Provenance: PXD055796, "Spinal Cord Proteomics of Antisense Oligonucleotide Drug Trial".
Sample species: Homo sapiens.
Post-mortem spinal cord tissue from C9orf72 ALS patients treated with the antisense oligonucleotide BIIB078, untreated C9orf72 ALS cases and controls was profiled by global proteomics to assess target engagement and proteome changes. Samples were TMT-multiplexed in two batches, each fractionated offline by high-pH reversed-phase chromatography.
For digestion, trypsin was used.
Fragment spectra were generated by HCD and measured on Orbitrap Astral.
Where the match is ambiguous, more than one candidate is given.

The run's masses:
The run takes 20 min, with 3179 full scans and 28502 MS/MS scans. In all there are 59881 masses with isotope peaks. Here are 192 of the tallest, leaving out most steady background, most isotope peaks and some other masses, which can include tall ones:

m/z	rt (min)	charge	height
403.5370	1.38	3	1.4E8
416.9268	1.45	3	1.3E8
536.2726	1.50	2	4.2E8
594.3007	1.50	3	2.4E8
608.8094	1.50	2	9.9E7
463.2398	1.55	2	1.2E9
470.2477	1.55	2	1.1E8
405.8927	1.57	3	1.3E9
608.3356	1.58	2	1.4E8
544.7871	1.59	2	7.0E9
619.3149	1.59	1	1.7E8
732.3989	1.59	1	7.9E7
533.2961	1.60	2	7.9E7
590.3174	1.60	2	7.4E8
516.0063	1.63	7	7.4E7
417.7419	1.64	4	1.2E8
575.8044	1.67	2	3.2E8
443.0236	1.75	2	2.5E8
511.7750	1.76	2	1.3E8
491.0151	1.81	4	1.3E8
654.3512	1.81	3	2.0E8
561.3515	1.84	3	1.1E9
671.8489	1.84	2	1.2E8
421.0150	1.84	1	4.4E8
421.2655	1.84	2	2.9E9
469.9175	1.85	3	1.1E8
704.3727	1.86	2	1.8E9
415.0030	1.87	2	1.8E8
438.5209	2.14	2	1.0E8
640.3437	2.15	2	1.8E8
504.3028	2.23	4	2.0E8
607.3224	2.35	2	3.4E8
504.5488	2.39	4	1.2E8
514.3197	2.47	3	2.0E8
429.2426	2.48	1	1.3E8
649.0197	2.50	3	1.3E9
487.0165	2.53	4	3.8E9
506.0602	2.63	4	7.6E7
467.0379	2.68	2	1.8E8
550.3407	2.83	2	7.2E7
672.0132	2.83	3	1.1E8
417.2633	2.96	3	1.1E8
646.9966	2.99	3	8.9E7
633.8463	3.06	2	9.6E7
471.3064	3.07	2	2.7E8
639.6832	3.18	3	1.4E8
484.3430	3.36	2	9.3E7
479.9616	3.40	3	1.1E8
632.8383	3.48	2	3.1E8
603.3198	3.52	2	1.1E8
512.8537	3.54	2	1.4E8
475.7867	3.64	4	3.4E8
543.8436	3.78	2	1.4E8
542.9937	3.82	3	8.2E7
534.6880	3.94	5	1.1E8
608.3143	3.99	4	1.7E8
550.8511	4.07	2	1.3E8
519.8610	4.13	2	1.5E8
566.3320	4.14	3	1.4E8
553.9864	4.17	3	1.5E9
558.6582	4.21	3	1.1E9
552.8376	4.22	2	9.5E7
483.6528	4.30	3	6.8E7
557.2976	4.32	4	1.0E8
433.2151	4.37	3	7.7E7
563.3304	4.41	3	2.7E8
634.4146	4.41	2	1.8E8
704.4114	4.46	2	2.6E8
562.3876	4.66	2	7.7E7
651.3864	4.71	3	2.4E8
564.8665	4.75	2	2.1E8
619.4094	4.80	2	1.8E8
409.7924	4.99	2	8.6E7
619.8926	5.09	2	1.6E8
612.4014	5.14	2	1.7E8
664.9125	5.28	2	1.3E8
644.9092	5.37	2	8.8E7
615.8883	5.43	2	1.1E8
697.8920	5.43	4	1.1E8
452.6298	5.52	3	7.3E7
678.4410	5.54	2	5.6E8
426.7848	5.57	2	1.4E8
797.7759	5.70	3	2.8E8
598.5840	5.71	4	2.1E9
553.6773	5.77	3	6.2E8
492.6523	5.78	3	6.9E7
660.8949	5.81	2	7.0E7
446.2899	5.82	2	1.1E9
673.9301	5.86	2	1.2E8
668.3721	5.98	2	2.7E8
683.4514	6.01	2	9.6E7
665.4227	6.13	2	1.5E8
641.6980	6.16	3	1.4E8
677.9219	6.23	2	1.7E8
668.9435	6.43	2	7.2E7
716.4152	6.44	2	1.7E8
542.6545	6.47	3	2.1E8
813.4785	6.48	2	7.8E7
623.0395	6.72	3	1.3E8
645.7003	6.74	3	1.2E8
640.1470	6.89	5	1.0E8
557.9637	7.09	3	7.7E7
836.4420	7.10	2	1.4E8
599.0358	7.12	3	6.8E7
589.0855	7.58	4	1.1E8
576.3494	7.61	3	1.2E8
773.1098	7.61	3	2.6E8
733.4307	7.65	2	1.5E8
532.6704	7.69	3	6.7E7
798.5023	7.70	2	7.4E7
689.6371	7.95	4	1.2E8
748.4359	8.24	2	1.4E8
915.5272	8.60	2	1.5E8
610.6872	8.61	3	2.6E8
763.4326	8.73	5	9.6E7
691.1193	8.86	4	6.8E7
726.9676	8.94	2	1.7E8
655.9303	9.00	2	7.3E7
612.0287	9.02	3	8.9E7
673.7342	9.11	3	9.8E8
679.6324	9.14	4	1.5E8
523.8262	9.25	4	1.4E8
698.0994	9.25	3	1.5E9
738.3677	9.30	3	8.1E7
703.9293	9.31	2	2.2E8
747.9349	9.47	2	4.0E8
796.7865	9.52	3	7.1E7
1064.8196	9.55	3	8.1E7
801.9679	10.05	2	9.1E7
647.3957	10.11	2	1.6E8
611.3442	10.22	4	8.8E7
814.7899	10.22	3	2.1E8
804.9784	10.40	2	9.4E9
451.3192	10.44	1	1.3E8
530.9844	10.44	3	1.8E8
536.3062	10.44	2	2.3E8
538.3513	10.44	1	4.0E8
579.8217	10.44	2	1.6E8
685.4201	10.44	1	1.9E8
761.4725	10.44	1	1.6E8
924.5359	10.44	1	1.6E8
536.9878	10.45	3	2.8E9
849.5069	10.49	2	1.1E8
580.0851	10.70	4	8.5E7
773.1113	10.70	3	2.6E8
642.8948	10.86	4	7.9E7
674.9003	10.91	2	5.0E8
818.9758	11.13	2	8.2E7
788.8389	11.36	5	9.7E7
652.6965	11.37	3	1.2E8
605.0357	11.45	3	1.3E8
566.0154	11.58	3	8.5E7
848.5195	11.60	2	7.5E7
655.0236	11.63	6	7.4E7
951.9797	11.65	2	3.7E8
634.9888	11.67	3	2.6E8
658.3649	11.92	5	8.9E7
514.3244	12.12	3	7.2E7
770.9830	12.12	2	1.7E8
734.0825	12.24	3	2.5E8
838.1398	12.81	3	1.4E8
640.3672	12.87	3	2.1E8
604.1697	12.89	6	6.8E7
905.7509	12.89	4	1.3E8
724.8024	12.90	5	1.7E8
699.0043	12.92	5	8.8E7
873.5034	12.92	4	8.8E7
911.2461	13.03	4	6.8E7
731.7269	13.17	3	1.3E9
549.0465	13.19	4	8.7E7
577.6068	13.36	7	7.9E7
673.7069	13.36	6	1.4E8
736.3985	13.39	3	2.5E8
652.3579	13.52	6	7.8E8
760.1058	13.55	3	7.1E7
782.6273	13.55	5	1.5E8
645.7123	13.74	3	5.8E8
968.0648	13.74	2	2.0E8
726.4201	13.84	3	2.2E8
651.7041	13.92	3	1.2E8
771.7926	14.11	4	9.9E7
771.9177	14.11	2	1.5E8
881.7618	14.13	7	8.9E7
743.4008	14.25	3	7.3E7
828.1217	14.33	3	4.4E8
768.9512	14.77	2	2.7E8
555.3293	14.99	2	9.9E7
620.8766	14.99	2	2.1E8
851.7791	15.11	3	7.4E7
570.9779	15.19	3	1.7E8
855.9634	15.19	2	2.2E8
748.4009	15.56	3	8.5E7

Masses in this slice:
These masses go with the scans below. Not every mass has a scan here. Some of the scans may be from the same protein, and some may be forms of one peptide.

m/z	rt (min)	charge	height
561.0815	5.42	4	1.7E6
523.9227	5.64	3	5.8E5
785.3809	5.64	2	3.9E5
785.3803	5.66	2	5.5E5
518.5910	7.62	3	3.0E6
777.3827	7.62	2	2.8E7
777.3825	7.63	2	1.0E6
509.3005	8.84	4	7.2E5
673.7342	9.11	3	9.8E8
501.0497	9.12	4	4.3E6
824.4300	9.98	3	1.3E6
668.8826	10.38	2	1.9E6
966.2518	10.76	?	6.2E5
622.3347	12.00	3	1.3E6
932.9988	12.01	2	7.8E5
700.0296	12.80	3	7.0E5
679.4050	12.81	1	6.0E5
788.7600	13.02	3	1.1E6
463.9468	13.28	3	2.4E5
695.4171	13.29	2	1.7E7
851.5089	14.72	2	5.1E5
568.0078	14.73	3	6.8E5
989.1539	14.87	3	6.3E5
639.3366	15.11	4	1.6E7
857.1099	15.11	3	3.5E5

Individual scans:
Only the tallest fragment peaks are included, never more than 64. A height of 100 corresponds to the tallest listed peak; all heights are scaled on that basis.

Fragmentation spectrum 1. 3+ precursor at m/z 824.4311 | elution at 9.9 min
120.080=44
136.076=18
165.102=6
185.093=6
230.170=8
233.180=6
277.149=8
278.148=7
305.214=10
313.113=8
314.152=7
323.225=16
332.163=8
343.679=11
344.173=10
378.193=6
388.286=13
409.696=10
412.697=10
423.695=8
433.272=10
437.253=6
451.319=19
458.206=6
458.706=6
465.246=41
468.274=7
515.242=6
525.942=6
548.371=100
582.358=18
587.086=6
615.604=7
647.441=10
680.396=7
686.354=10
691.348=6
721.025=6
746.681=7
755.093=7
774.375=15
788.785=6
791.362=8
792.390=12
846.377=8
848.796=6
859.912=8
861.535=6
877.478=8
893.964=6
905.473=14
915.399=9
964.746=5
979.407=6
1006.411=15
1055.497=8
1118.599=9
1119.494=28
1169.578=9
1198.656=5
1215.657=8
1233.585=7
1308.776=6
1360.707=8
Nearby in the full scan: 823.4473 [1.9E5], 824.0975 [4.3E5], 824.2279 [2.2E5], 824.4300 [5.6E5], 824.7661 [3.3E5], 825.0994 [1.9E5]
Best candidate: (tmtpro)-YM(ox)AC(cam)C(cam)LLYRGDVVPK(tmtpro) isolated at M+2 (probable)
From: Tubulin alpha-1A chain (TUBA1A, Q71U36) (or a close relative)
Assignments: y2 = 548.37, b6 = 1119.49, y1 = 451.32, imm. Y = 136.08, b5 = 1006.41, y3 = 647.44, whole tag = 305.21, b3 = 686.35, b6-CH4SO = 1055.50, b4 = 846.38, b1 = 468.27, y5 = 861.54

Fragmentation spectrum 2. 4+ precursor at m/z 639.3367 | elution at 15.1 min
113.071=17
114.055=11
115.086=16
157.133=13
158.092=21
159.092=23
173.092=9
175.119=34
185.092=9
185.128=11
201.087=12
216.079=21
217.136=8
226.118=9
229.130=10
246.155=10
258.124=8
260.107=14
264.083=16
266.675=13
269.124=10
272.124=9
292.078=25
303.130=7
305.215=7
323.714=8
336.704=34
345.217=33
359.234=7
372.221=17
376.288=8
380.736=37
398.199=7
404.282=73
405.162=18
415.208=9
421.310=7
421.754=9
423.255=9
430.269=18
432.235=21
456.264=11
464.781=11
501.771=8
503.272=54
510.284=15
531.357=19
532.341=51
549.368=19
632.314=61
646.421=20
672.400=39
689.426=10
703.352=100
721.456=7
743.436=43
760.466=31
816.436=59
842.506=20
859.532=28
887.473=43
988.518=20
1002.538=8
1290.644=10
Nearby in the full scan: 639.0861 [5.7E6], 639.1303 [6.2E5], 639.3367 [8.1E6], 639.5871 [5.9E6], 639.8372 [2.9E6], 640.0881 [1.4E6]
Best candidate: (tmtpro)-VQ(deam)RAVC(cam)MLSNTTAIAEAWAR isolated at M+1 (probable)
From: Tubulin alpha-1A chain (TUBA1A, Q71U36) (or a close relative)
Assignments: y6 = 703.35, b1 = 404.28, y5 = 632.31, y7 = 816.44, y4 = 503.27, y8 = 887.47, b4-NH3 = 743.44, b3-NH3 = 672.40, b4++ = 380.74, y1 = 175.12, b3-NH3++ = 336.70, b3++ = 345.22, b4 = 760.47, b5 = 859.53, int(C(cam)M) = 292.08, imm. W = 159.09, y3 = 432.24, y1-NH3 = 158.09, b5-NH3 = 842.51, y9 = 988.52, int(C(cam)ML) = 405.16, b5++ = 430.27, b4-NH3++ = 372.22, int(C(cam)M-CO) = 264.08, b6++ = 510.28, int(VC(cam)) = 260.11, int(AI-CO) = 157.13, int(AE) = 201.09, int(AI) = 185.13, y2-NH3 = 229.13, b3 = 689.43, y12 = 1290.64, y2 = 246.16, b5-NH3++ = 421.75, y3-NH3 = 415.21, int(AEA) = 272.12, int(TA) = 173.09, a1 = 376.29, b6-NH3++ = 501.77, b6-NH3 = 1002.54, int(AW) = 258.12, int(SNT) = 303.13, whole tag = 305.22

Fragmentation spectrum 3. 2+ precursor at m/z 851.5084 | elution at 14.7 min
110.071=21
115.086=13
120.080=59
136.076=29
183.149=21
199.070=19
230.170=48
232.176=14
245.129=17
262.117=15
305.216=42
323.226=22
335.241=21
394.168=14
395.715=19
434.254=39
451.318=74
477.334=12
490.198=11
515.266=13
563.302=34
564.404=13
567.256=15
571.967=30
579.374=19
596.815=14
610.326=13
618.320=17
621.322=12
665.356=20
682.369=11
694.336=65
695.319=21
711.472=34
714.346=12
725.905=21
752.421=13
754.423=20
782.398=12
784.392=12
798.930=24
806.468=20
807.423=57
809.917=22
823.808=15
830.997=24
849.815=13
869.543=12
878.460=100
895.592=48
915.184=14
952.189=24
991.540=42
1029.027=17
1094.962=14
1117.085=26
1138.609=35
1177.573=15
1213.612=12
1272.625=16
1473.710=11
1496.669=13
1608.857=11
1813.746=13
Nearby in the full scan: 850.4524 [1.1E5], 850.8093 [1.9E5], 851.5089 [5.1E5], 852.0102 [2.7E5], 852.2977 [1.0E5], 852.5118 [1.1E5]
Best candidate: (tmtpro)-EEMLALFLK(tmtpro) (confident)
From: GRB10-interacting GYF protein 2 (GIGYF2, Q6Y7W6)
Assignments: b5 = 878.46, y1 = 451.32, b3 = 694.34, imm. F = 120.08, b4 = 807.42, y5 = 895.59, b6 = 991.54, whole tag = 305.22, b1 = 434.25, b7 = 1138.61, b2 = 563.30, y3 = 711.47, y2 = 564.40

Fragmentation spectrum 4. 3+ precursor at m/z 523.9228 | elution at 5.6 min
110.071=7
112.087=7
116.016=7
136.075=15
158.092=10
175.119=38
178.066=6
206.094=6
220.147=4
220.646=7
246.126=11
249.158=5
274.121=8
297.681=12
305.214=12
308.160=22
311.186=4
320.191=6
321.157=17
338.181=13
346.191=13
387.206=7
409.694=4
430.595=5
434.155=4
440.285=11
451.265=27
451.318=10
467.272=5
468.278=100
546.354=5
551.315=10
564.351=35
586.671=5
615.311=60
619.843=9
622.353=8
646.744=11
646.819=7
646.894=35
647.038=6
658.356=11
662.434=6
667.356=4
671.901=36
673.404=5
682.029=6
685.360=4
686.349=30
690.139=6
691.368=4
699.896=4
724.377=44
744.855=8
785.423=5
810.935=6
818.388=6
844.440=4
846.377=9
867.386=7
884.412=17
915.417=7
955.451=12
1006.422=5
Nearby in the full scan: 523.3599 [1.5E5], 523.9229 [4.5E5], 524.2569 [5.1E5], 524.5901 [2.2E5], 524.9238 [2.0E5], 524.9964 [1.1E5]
Best candidate: (tmtpro)-YM(ox)AC(cam)C(cam)LLYR (confident)
From: Tubulin alpha-1A chain (TUBA1A, Q71U36) (or a close relative)
Assignments: b1 = 468.28, b2 = 615.31, y5 = 724.38, y1 = 175.12, y4 = 564.35, b3 = 686.35, y3 = 451.27, y2-NH3 = 321.16, y6 = 884.41, imm. Y = 136.08, y2 = 338.18, y7 = 955.45, whole tag = 305.21, a1 = 440.29, int(C(cam)L-CO) = 246.13, a3 = 658.36, y1-NH3 = 158.09, b2-CH4SO = 551.32, b4 = 846.38, b3-CH4SO = 622.35, int(C(cam)L) = 274.12, y6-NH3 = 867.39, int(C(cam)LL) = 387.21, imm. R-NH3 = 112.09, a4 = 818.39, b5 = 1006.42, int(C(cam)C(cam)L) = 434.16

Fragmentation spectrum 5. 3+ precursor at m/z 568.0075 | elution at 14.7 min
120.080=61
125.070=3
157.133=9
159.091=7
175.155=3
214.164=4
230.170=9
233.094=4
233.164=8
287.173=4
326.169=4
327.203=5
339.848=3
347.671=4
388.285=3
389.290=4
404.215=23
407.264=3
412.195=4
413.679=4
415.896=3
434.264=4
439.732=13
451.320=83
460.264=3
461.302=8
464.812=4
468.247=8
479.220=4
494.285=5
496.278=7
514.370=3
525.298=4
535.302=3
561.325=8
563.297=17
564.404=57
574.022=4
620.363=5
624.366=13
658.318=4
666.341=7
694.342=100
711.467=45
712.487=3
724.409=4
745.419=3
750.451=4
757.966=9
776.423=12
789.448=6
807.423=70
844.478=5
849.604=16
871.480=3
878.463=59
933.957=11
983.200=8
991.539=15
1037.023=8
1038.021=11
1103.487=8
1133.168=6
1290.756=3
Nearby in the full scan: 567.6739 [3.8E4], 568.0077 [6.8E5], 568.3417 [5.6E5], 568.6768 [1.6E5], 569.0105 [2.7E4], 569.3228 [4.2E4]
The same neutral mass as scan 3, at another charge and at about the same time. Recurring here: that scan's b2, b3, b4, b5, b6, y1, y2 and y3.
Best candidate: (tmtpro)-EEMLALFLK(tmtpro) (confident)
From: GRB10-interacting GYF protein 2 (GIGYF2, Q6Y7W6)
Assignments: b3 = 694.34, y1 = 451.32, b4 = 807.42, imm. F = 120.08, b5 = 878.46, y2 = 564.40, y3 = 711.47, b2 = 563.30, b6 = 991.54, a3 = 666.34, b1 = 434.26, a2 = 535.30

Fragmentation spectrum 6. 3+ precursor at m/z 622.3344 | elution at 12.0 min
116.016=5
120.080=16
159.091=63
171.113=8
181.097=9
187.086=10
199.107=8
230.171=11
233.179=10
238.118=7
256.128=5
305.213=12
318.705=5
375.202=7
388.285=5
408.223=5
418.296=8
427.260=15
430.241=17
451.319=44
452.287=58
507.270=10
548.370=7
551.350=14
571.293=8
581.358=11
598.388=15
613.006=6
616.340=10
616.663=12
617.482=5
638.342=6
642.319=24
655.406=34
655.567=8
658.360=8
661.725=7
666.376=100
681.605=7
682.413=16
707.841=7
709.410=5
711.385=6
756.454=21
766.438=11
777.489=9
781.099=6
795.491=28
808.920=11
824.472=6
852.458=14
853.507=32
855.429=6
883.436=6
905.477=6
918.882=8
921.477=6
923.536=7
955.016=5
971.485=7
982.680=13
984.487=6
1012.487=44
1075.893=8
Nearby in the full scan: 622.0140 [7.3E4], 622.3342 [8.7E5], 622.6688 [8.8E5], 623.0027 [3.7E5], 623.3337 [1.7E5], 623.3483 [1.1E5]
Best candidate: (tmtpro)-FVDWC(cam)PTGFK(tmtpro) (confident)
From: Tubulin alpha-1A chain (TUBA1A, Q71U36) (or a close relative)
Assignments: b3 = 666.38, imm. W = 159.09, b1 = 452.29, b5 = 1012.49, y1 = 451.32, y3 = 655.41, y5 = 853.51, y4 = 756.45, imm. F = 120.08, y5++ = 427.26, y2 = 598.39, b2 = 551.35, b4 = 852.46, precursor-NH3+++ = 616.66, whole tag = 305.21, y2-NH3 = 581.36, y6++ = 507.27, int(PT-H2O) = 181.10, int(PT) = 199.11, int(PT-CO) = 171.11, int(PTG-H2O) = 238.12, a5 = 984.49, int(PTG) = 256.13

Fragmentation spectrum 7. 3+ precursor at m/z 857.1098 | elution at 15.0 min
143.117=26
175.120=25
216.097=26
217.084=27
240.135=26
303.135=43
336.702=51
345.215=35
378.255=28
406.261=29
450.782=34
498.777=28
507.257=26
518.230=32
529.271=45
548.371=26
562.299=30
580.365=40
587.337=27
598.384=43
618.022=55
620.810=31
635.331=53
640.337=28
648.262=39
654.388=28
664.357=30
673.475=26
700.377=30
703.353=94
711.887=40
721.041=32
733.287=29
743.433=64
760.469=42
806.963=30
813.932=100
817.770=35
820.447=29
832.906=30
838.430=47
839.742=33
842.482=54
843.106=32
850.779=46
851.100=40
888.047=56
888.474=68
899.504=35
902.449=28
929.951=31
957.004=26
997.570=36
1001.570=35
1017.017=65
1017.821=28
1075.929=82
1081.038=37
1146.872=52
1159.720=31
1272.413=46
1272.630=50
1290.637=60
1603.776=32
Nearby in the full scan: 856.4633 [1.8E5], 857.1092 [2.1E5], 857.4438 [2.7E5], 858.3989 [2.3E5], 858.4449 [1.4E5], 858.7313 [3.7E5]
Best candidate: (tmtpro)-VQ(deam)RAVC(cam)M(ox)LSNTTAIAEAWAR (unlikely)
From: Tubulin alpha-1A chain (TUBA1A, Q71U36) (or a close relative), if the peptide is right
Assignments: y6 = 703.35, b4-NH3 = 743.43, y12 = 1290.64, b3-NH3++ = 336.70, y12-H2O = 1272.63, b4 = 760.47, precursor-H2O+++ = 851.10, b6-H2O = 1001.57, b3++ = 345.22, b8++ = 640.34, y1 = 175.12

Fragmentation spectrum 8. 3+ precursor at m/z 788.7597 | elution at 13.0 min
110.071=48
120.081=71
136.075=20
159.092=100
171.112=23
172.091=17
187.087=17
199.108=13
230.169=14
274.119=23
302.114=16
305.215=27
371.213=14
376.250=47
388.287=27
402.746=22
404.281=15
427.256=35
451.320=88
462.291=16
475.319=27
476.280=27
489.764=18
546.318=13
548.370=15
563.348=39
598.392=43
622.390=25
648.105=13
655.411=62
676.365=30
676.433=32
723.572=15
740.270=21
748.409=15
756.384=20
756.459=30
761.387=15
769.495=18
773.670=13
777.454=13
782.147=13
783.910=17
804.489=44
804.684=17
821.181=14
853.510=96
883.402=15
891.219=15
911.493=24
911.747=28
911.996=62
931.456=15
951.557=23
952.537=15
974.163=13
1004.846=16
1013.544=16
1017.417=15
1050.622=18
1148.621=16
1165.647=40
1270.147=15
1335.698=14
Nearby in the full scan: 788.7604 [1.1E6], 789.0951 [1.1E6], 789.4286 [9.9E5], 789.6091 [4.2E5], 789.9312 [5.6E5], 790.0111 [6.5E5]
Relative to scan 6, this peptide measures about 499.28 Da heavier. Shared peaks include that scan's y1, y2, y3, y4, y5 and y5++. Shifted by that mass: scan 6's b1 to 951.56 (b5 here), b2 to 1050.62 (b6 here), b3 to 1165.65 (b7 here).
Best candidate: (tmtpro)-R(cit)TIQFVDWC(cam)PTGFK(tmtpro) (probable)
From: Tubulin alpha-1A chain (TUBA1A, Q71U36) (or a close relative)
Assignments: imm. W = 159.09, y5 = 853.51, y1 = 451.32, imm. F = 120.08, y3 = 655.41, b4 = 804.49, y2 = 598.39, b7 = 1165.65, b2 = 563.35, y5++ = 427.26, b3 = 676.43, y4 = 756.46, b8++ = 676.37, whole tag = 305.22, b5++ = 476.28, int(DW-CO) = 274.12, b5 = 951.56, int(PT-CO) = 171.11, b4++ = 402.75, b9++ = 756.38, b6 = 1050.62, int(DW) = 302.11, b7-NH3 = 1148.62, b1 = 462.29, y6 = 1013.54, int(PT) = 199.11, b2-NH3 = 546.32

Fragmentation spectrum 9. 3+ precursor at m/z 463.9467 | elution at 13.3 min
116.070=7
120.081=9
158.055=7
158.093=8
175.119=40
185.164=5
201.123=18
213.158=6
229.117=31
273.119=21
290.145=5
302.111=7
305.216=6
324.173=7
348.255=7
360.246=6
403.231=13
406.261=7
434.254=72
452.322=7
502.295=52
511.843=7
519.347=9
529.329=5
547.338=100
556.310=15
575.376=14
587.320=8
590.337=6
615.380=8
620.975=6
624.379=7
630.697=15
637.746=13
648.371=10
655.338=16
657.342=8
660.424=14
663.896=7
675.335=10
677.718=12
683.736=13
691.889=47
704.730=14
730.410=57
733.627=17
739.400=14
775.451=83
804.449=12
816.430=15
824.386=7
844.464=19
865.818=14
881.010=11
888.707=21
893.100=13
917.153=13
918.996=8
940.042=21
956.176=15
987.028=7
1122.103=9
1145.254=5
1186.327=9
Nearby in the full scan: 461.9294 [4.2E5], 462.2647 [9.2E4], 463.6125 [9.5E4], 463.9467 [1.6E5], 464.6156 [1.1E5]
Best candidate: (tmtpro)-EIIDLVLDR (confident)
From: Tubulin alpha-1A chain (TUBA1A, Q71U36) (or a close relative)
Assignments: b2 = 547.34, b4 = 775.45, b1 = 434.25, y6 = 730.41, y4 = 502.30, y1 = 175.12, int(ID) = 229.12, y2-NH3 = 273.12, int(ID-CO) = 201.12, b3 = 660.42, y3 = 403.23, a2 = 519.35, y1-NH3 = 158.09, y5 = 615.38, a1 = 406.26, whole tag = 305.22, int(LV) = 213.16, b2-H2O = 529.33, int(LV-CO) = 185.16, y2 = 290.15

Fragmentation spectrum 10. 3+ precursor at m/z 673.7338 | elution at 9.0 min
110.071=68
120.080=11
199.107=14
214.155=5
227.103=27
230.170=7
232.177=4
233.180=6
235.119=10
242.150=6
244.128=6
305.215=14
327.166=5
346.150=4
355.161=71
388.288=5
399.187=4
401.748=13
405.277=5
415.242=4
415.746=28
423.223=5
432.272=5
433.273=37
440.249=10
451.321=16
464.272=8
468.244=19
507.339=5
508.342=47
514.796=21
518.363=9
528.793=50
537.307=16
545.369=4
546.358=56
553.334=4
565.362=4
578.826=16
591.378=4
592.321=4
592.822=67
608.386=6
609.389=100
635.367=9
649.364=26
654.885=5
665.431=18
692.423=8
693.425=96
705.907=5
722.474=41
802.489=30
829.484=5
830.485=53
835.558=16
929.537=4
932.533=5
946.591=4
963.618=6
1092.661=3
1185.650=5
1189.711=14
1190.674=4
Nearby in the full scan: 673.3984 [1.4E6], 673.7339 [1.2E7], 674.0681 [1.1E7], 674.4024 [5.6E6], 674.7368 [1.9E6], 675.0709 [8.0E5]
Best candidate: (tmtpro)-QLFHPEQLITGK(tmtpro) (likely); or (tmtpro)-QIFHPEQLITGK(tmtpro) (unlikely)
These differ only by I and L, which have the same mass.
From: Tubulin alpha-1A chain (TUBA1A, Q71U36) (or a close relative)
Assignments (first sequence): y3 = 609.39, b3 = 693.43, int(PEQ) = 355.16, imm. H = 110.07, b7++ = 592.82, b2 = 546.36, b4 = 830.49, b6++ = 528.79, y2 = 508.34, y4 = 722.47, b1 = 433.27, a4 = 802.49, b4++ = 415.75, int(PE) = 227.10, b8++ = 649.36, int(PEQL) = 468.24, a3 = 665.43, y1 = 451.32, y5 = 835.56, int(PE-CO) = 199.11, whole tag = 305.22, y8 = 1189.71, imm. F = 120.08, int(HP) = 235.12, a2 = 518.36, b5++ = 464.27, int(QL) = 242.15, y6 = 963.62, a1 = 405.28, y9-H2O++ = 654.89, b9++ = 705.91, int(QL-CO) = 214.16, y6-NH3 = 946.59, y3-H2O = 591.38, y7 = 1092.66

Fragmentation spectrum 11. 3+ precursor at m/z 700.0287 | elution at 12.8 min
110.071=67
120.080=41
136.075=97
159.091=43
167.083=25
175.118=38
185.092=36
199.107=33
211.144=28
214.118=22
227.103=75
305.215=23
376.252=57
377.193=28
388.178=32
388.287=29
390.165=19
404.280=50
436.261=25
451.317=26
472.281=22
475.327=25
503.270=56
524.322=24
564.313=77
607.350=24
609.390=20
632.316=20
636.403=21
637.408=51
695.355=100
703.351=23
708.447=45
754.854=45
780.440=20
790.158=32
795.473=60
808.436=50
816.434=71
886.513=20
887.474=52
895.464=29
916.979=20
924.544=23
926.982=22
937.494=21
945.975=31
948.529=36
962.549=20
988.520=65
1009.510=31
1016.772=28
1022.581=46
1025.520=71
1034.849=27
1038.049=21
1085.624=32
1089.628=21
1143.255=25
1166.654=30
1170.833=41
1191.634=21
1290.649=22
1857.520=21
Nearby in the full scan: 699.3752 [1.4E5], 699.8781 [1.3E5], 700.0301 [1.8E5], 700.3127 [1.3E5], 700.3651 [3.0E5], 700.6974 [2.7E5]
Best candidate: (tmtpro)-VC(cam)MLSNTTAIAEAWAR (confident)
From: Tubulin alpha-1A chain (TUBA1A, Q71U36) (or a close relative)
Assignments: b3 = 695.36, b2 = 564.31, y7 = 816.43, y9 = 988.52, y4 = 503.27, y8 = 887.47, b4 = 808.44, b1 = 404.28, imm. W = 159.09, y1 = 175.12, b6 = 1009.51, b5 = 895.46, y6 = 703.35, whole tag = 305.22, y12 = 1290.65, a4 = 780.44, y5 = 632.32

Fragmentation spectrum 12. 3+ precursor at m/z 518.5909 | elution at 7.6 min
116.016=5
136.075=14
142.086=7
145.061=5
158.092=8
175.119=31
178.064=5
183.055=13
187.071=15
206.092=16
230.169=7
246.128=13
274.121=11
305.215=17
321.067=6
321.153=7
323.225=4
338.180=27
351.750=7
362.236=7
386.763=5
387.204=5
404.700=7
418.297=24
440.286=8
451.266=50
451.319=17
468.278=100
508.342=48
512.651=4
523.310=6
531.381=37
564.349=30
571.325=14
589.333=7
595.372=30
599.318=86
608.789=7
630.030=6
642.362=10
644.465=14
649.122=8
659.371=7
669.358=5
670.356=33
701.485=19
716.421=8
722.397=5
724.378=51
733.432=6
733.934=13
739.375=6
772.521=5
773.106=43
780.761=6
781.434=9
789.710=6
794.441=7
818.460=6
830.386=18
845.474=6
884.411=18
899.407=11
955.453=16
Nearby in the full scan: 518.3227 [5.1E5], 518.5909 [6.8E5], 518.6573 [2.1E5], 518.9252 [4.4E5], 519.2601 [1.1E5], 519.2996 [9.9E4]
Relative to scan 4, the neutral mass is about 16.00 Da lighter. Recurring here: that scan's b1, y1, y2, y3, y4, y5, y6 and y7. Moved by the same mass: that scan's b2 to 599.32, b3 to 670.36, b4 to 830.39.
Best candidate: (tmtpro)-YMAC(cam)C(cam)LLYR (confident)
From: Tubulin alpha-1A chain (TUBA1A, Q71U36) (or a close relative)
Assignments: b1 = 468.28, b2 = 599.32, y5 = 724.38, y3 = 451.27, b3 = 670.36, y1 = 175.12, y4 = 564.35, y2 = 338.18, y6 = 884.41, b4 = 830.39, whole tag = 305.22, y7 = 955.45, imm. Y = 136.08, a2 = 571.33, int(C(cam)L-CO) = 246.13, int(C(cam)L) = 274.12, a3 = 642.36, a1 = 440.29, y1-NH3 = 158.09, y2-NH3 = 321.15, int(C(cam)C(cam)) = 321.07, int(C(cam)LL) = 387.20

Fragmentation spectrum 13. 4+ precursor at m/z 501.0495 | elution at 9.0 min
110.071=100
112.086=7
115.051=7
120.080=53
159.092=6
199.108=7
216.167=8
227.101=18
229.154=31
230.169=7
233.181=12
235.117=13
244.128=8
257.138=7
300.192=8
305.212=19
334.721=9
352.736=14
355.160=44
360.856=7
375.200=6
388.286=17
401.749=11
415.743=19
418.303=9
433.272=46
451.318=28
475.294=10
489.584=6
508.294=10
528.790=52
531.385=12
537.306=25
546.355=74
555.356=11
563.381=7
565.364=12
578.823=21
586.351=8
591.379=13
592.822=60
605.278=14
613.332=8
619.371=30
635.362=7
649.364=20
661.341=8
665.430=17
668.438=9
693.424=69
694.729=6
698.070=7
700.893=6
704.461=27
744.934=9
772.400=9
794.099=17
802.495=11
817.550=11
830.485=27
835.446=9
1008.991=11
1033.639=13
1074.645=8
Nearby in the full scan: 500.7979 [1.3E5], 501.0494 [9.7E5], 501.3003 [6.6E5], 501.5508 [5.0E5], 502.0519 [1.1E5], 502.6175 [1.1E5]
Best candidate: (tmtpro)-QLFHPEQLIT(-h2o)GK(tmtpro) (likely); or (tmtpro)-QIFHPEQLIT(-h2o)GK(tmtpro) (unlikely)
These differ only by I and L, which have the same mass.
From: Tubulin alpha-1A chain (TUBA1A, Q71U36) (or a close relative)
Assignments (first sequence): imm. H = 110.07, b2 = 546.36, b3 = 693.42, b7++ = 592.82, imm. F = 120.08, b6++ = 528.79, b1 = 433.27, int(PEQ) = 355.16, y1 = 451.32, b4 = 830.49, y4 = 704.46, b8++ = 649.36, whole tag = 305.21, b4++ = 415.74, int(PE) = 227.10, a3 = 665.43, y4++ = 352.74, y3 = 591.38, int(HP) = 235.12, y5 = 817.55, y8++ = 586.35, y7 = 1074.65, int(PE-CO) = 199.11

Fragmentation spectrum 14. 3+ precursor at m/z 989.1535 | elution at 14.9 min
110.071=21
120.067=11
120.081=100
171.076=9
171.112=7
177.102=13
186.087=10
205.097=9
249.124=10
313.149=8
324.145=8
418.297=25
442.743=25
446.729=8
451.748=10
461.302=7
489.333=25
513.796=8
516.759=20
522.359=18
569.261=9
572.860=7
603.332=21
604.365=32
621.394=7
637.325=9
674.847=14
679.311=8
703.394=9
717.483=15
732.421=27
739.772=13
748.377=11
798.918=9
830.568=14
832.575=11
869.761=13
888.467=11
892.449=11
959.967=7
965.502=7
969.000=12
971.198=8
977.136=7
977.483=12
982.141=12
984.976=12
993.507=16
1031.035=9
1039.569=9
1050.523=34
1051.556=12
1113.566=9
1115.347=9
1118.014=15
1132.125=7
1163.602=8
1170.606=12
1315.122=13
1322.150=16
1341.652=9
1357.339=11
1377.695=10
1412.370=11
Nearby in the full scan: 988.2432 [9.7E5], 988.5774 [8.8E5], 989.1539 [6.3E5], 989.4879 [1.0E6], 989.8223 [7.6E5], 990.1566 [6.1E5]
Best candidate: (tmtpro)-LADQC(cam)TGLQGFLVFHSFGGGTGSGFT (confident)
From: Tubulin alpha-1A chain (TUBA1A, Q71U36) (or a close relative)
Assignments: imm. F = 120.08, b7 = 1050.52, b3 = 604.37, b4 = 732.42, b2 = 489.33, b1 = 418.30, imm. H = 110.07, b6 = 993.51, int(GF-CO) = 177.10, b19++ = 1170.61, y1 = 120.07, b5 = 892.45, int(QG) = 186.09, y2-H2O = 249.12, b17++ = 1113.57, b16-H2O++ = 1031.04, y6 = 569.26, int(GF) = 205.10, b24-NH3++ = 1341.65, y14++ = 679.31, b8 = 1163.60, a6 = 965.50, int(GL) = 171.11

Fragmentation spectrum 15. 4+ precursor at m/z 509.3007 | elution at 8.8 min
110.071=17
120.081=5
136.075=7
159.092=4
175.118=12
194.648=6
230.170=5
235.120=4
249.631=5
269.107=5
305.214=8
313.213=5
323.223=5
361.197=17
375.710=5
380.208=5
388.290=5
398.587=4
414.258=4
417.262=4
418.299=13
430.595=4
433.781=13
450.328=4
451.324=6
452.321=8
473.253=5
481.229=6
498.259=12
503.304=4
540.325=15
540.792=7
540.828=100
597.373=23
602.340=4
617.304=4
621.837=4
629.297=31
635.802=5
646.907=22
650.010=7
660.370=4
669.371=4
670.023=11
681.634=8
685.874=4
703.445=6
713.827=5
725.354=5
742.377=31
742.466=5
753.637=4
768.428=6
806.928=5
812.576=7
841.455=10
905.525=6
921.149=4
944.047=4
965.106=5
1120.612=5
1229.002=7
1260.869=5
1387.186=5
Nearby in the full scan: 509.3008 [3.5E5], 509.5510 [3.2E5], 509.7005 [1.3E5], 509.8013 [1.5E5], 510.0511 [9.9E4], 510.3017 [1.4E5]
Best candidate: (tmtpro)-EK(tmtpro)VDLVLMHWR (confident)
From: DnaJ homolog subfamily C member 13 (DNAJC13, O75165)
Assignments: b4++ = 540.83, y4 = 629.30, y5 = 742.38, b5++ = 597.37, b6++ = 646.91, imm. H = 110.07, y2 = 361.20, b2++ = 433.78, y3 = 498.26, y1 = 175.12, y6 = 841.46, whole tag = 305.21, b7++ = 703.45, y3-NH3 = 481.23, int(MH) = 269.11, y5-NH3 = 725.35, y3++ = 249.63, imm. W = 159.09

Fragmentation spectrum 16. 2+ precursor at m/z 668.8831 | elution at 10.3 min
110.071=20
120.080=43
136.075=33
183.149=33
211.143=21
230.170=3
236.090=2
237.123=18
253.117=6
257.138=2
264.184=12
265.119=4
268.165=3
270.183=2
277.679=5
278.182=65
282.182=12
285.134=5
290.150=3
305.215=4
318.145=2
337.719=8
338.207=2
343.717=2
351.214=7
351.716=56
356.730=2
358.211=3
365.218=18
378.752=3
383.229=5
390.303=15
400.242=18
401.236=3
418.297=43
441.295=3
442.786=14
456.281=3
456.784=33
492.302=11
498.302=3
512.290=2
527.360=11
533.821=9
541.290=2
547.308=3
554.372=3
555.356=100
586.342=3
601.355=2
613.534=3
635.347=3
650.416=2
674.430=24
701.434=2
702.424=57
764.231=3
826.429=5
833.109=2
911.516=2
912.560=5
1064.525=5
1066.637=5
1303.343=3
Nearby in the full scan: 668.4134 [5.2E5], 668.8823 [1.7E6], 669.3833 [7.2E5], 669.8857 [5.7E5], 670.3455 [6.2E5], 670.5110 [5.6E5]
Best candidate: (tmtpro)-IHFPLATYA (confident)
From: Tubulin alpha-1A chain (TUBA1A, Q71U36) (or a close relative)
Assignments: b2 = 555.36, b3 = 702.42, imm. F = 120.08, b1 = 418.30, b5++ = 456.78, imm. Y = 136.08, int(PL-CO) = 183.15, a3 = 674.43, int(PL) = 211.14, imm. H = 110.07, int(TY-CO) = 237.12, b4++ = 400.24, a1 = 390.30, int(PLA) = 282.18, b6++ = 492.30, a2 = 527.36, b7-H2O++ = 533.82, y2 = 253.12, int(PLAT) = 383.23, b5 = 912.56, b7-H2O = 1066.64, int(HF) = 285.13, whole tag = 305.22, int(TY) = 265.12, int(FPL) = 358.21, int(HF-CO) = 257.14

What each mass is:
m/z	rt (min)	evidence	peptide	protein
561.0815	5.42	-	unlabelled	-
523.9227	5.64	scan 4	(tmtpro)-YM(ox)AC(cam)C(cam)LLYR	TUBA1A (or a close relative)
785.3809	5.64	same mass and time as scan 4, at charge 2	(tmtpro)-YM(ox)AC(cam)C(cam)LLYR	TUBA1A (or a close relative)
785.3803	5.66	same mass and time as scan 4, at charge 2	(tmtpro)-YM(ox)AC(cam)C(cam)LLYR	TUBA1A (or a close relative)
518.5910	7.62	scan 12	(tmtpro)-YMAC(cam)C(cam)LLYR	TUBA1A (or a close relative)
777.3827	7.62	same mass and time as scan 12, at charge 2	(tmtpro)-YMAC(cam)C(cam)LLYR	TUBA1A (or a close relative)
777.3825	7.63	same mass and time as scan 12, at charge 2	(tmtpro)-YMAC(cam)C(cam)LLYR	TUBA1A (or a close relative)
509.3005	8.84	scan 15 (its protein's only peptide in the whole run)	(tmtpro)-EK(tmtpro)VDLVLMHWR	DNAJC13 (rests on one peptide)
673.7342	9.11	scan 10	(tmtpro)-QLFHPEQLITGK(tmtpro) (I or L uncertain)	TUBA1A (or a close relative)
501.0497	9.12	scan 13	(tmtpro)-QLFHPEQLIT(-h2o)GK(tmtpro) (I or L uncertain)	TUBA1A (or a close relative)
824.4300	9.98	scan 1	(tmtpro)-YM(ox)AC(cam)C(cam)LLYRGDVVPK(tmtpro) isolated at M+2	TUBA1A (or a close relative)
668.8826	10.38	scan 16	(tmtpro)-IHFPLATYA	TUBA1A (or a close relative)
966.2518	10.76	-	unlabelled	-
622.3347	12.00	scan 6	(tmtpro)-FVDWC(cam)PTGFK(tmtpro)	TUBA1A (or a close relative)
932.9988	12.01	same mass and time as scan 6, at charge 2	(tmtpro)-FVDWC(cam)PTGFK(tmtpro)	TUBA1A (or a close relative)
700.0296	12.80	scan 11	(tmtpro)-VC(cam)MLSNTTAIAEAWAR	TUBA1A (or a close relative)
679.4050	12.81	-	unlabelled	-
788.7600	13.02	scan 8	(tmtpro)-R(cit)TIQFVDWC(cam)PTGFK(tmtpro)	TUBA1A (or a close relative)
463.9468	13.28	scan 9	(tmtpro)-EIIDLVLDR	TUBA1A (or a close relative)
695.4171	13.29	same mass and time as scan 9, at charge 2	(tmtpro)-EIIDLVLDR	TUBA1A (or a close relative)
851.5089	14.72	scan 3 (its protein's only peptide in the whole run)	(tmtpro)-EEMLALFLK(tmtpro)	GIGYF2 (rests on one peptide)
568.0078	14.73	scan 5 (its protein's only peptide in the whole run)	(tmtpro)-EEMLALFLK(tmtpro)	GIGYF2 (rests on one peptide)
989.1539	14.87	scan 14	(tmtpro)-LADQC(cam)TGLQGFLVFHSFGGGTGSGFT	TUBA1A (or a close relative)
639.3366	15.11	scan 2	(tmtpro)-VQ(deam)RAVC(cam)MLSNTTAIAEAWAR isolated at M+1	TUBA1A (or a close relative)
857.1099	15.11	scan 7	(tmtpro)-VQ(deam)RAVC(cam)M(ox)LSNTTAIAEAWAR (only a guess)	TUBA1A (or a close relative), if the peptide is right

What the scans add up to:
- Scans 1, 2, 4, 6, 8, 9, 10, 11, 12, 13, 14 and 16: 10 peptides of Tubulin alpha-1A chain (TUBA1A, Q71U36). These scans cover residues 85-96, 113-121, 125-150, 265-273, 312-326, 339-352 and 371-390 of its 451 residues. Each could also come from a close relative. Scan 7 may belong here too.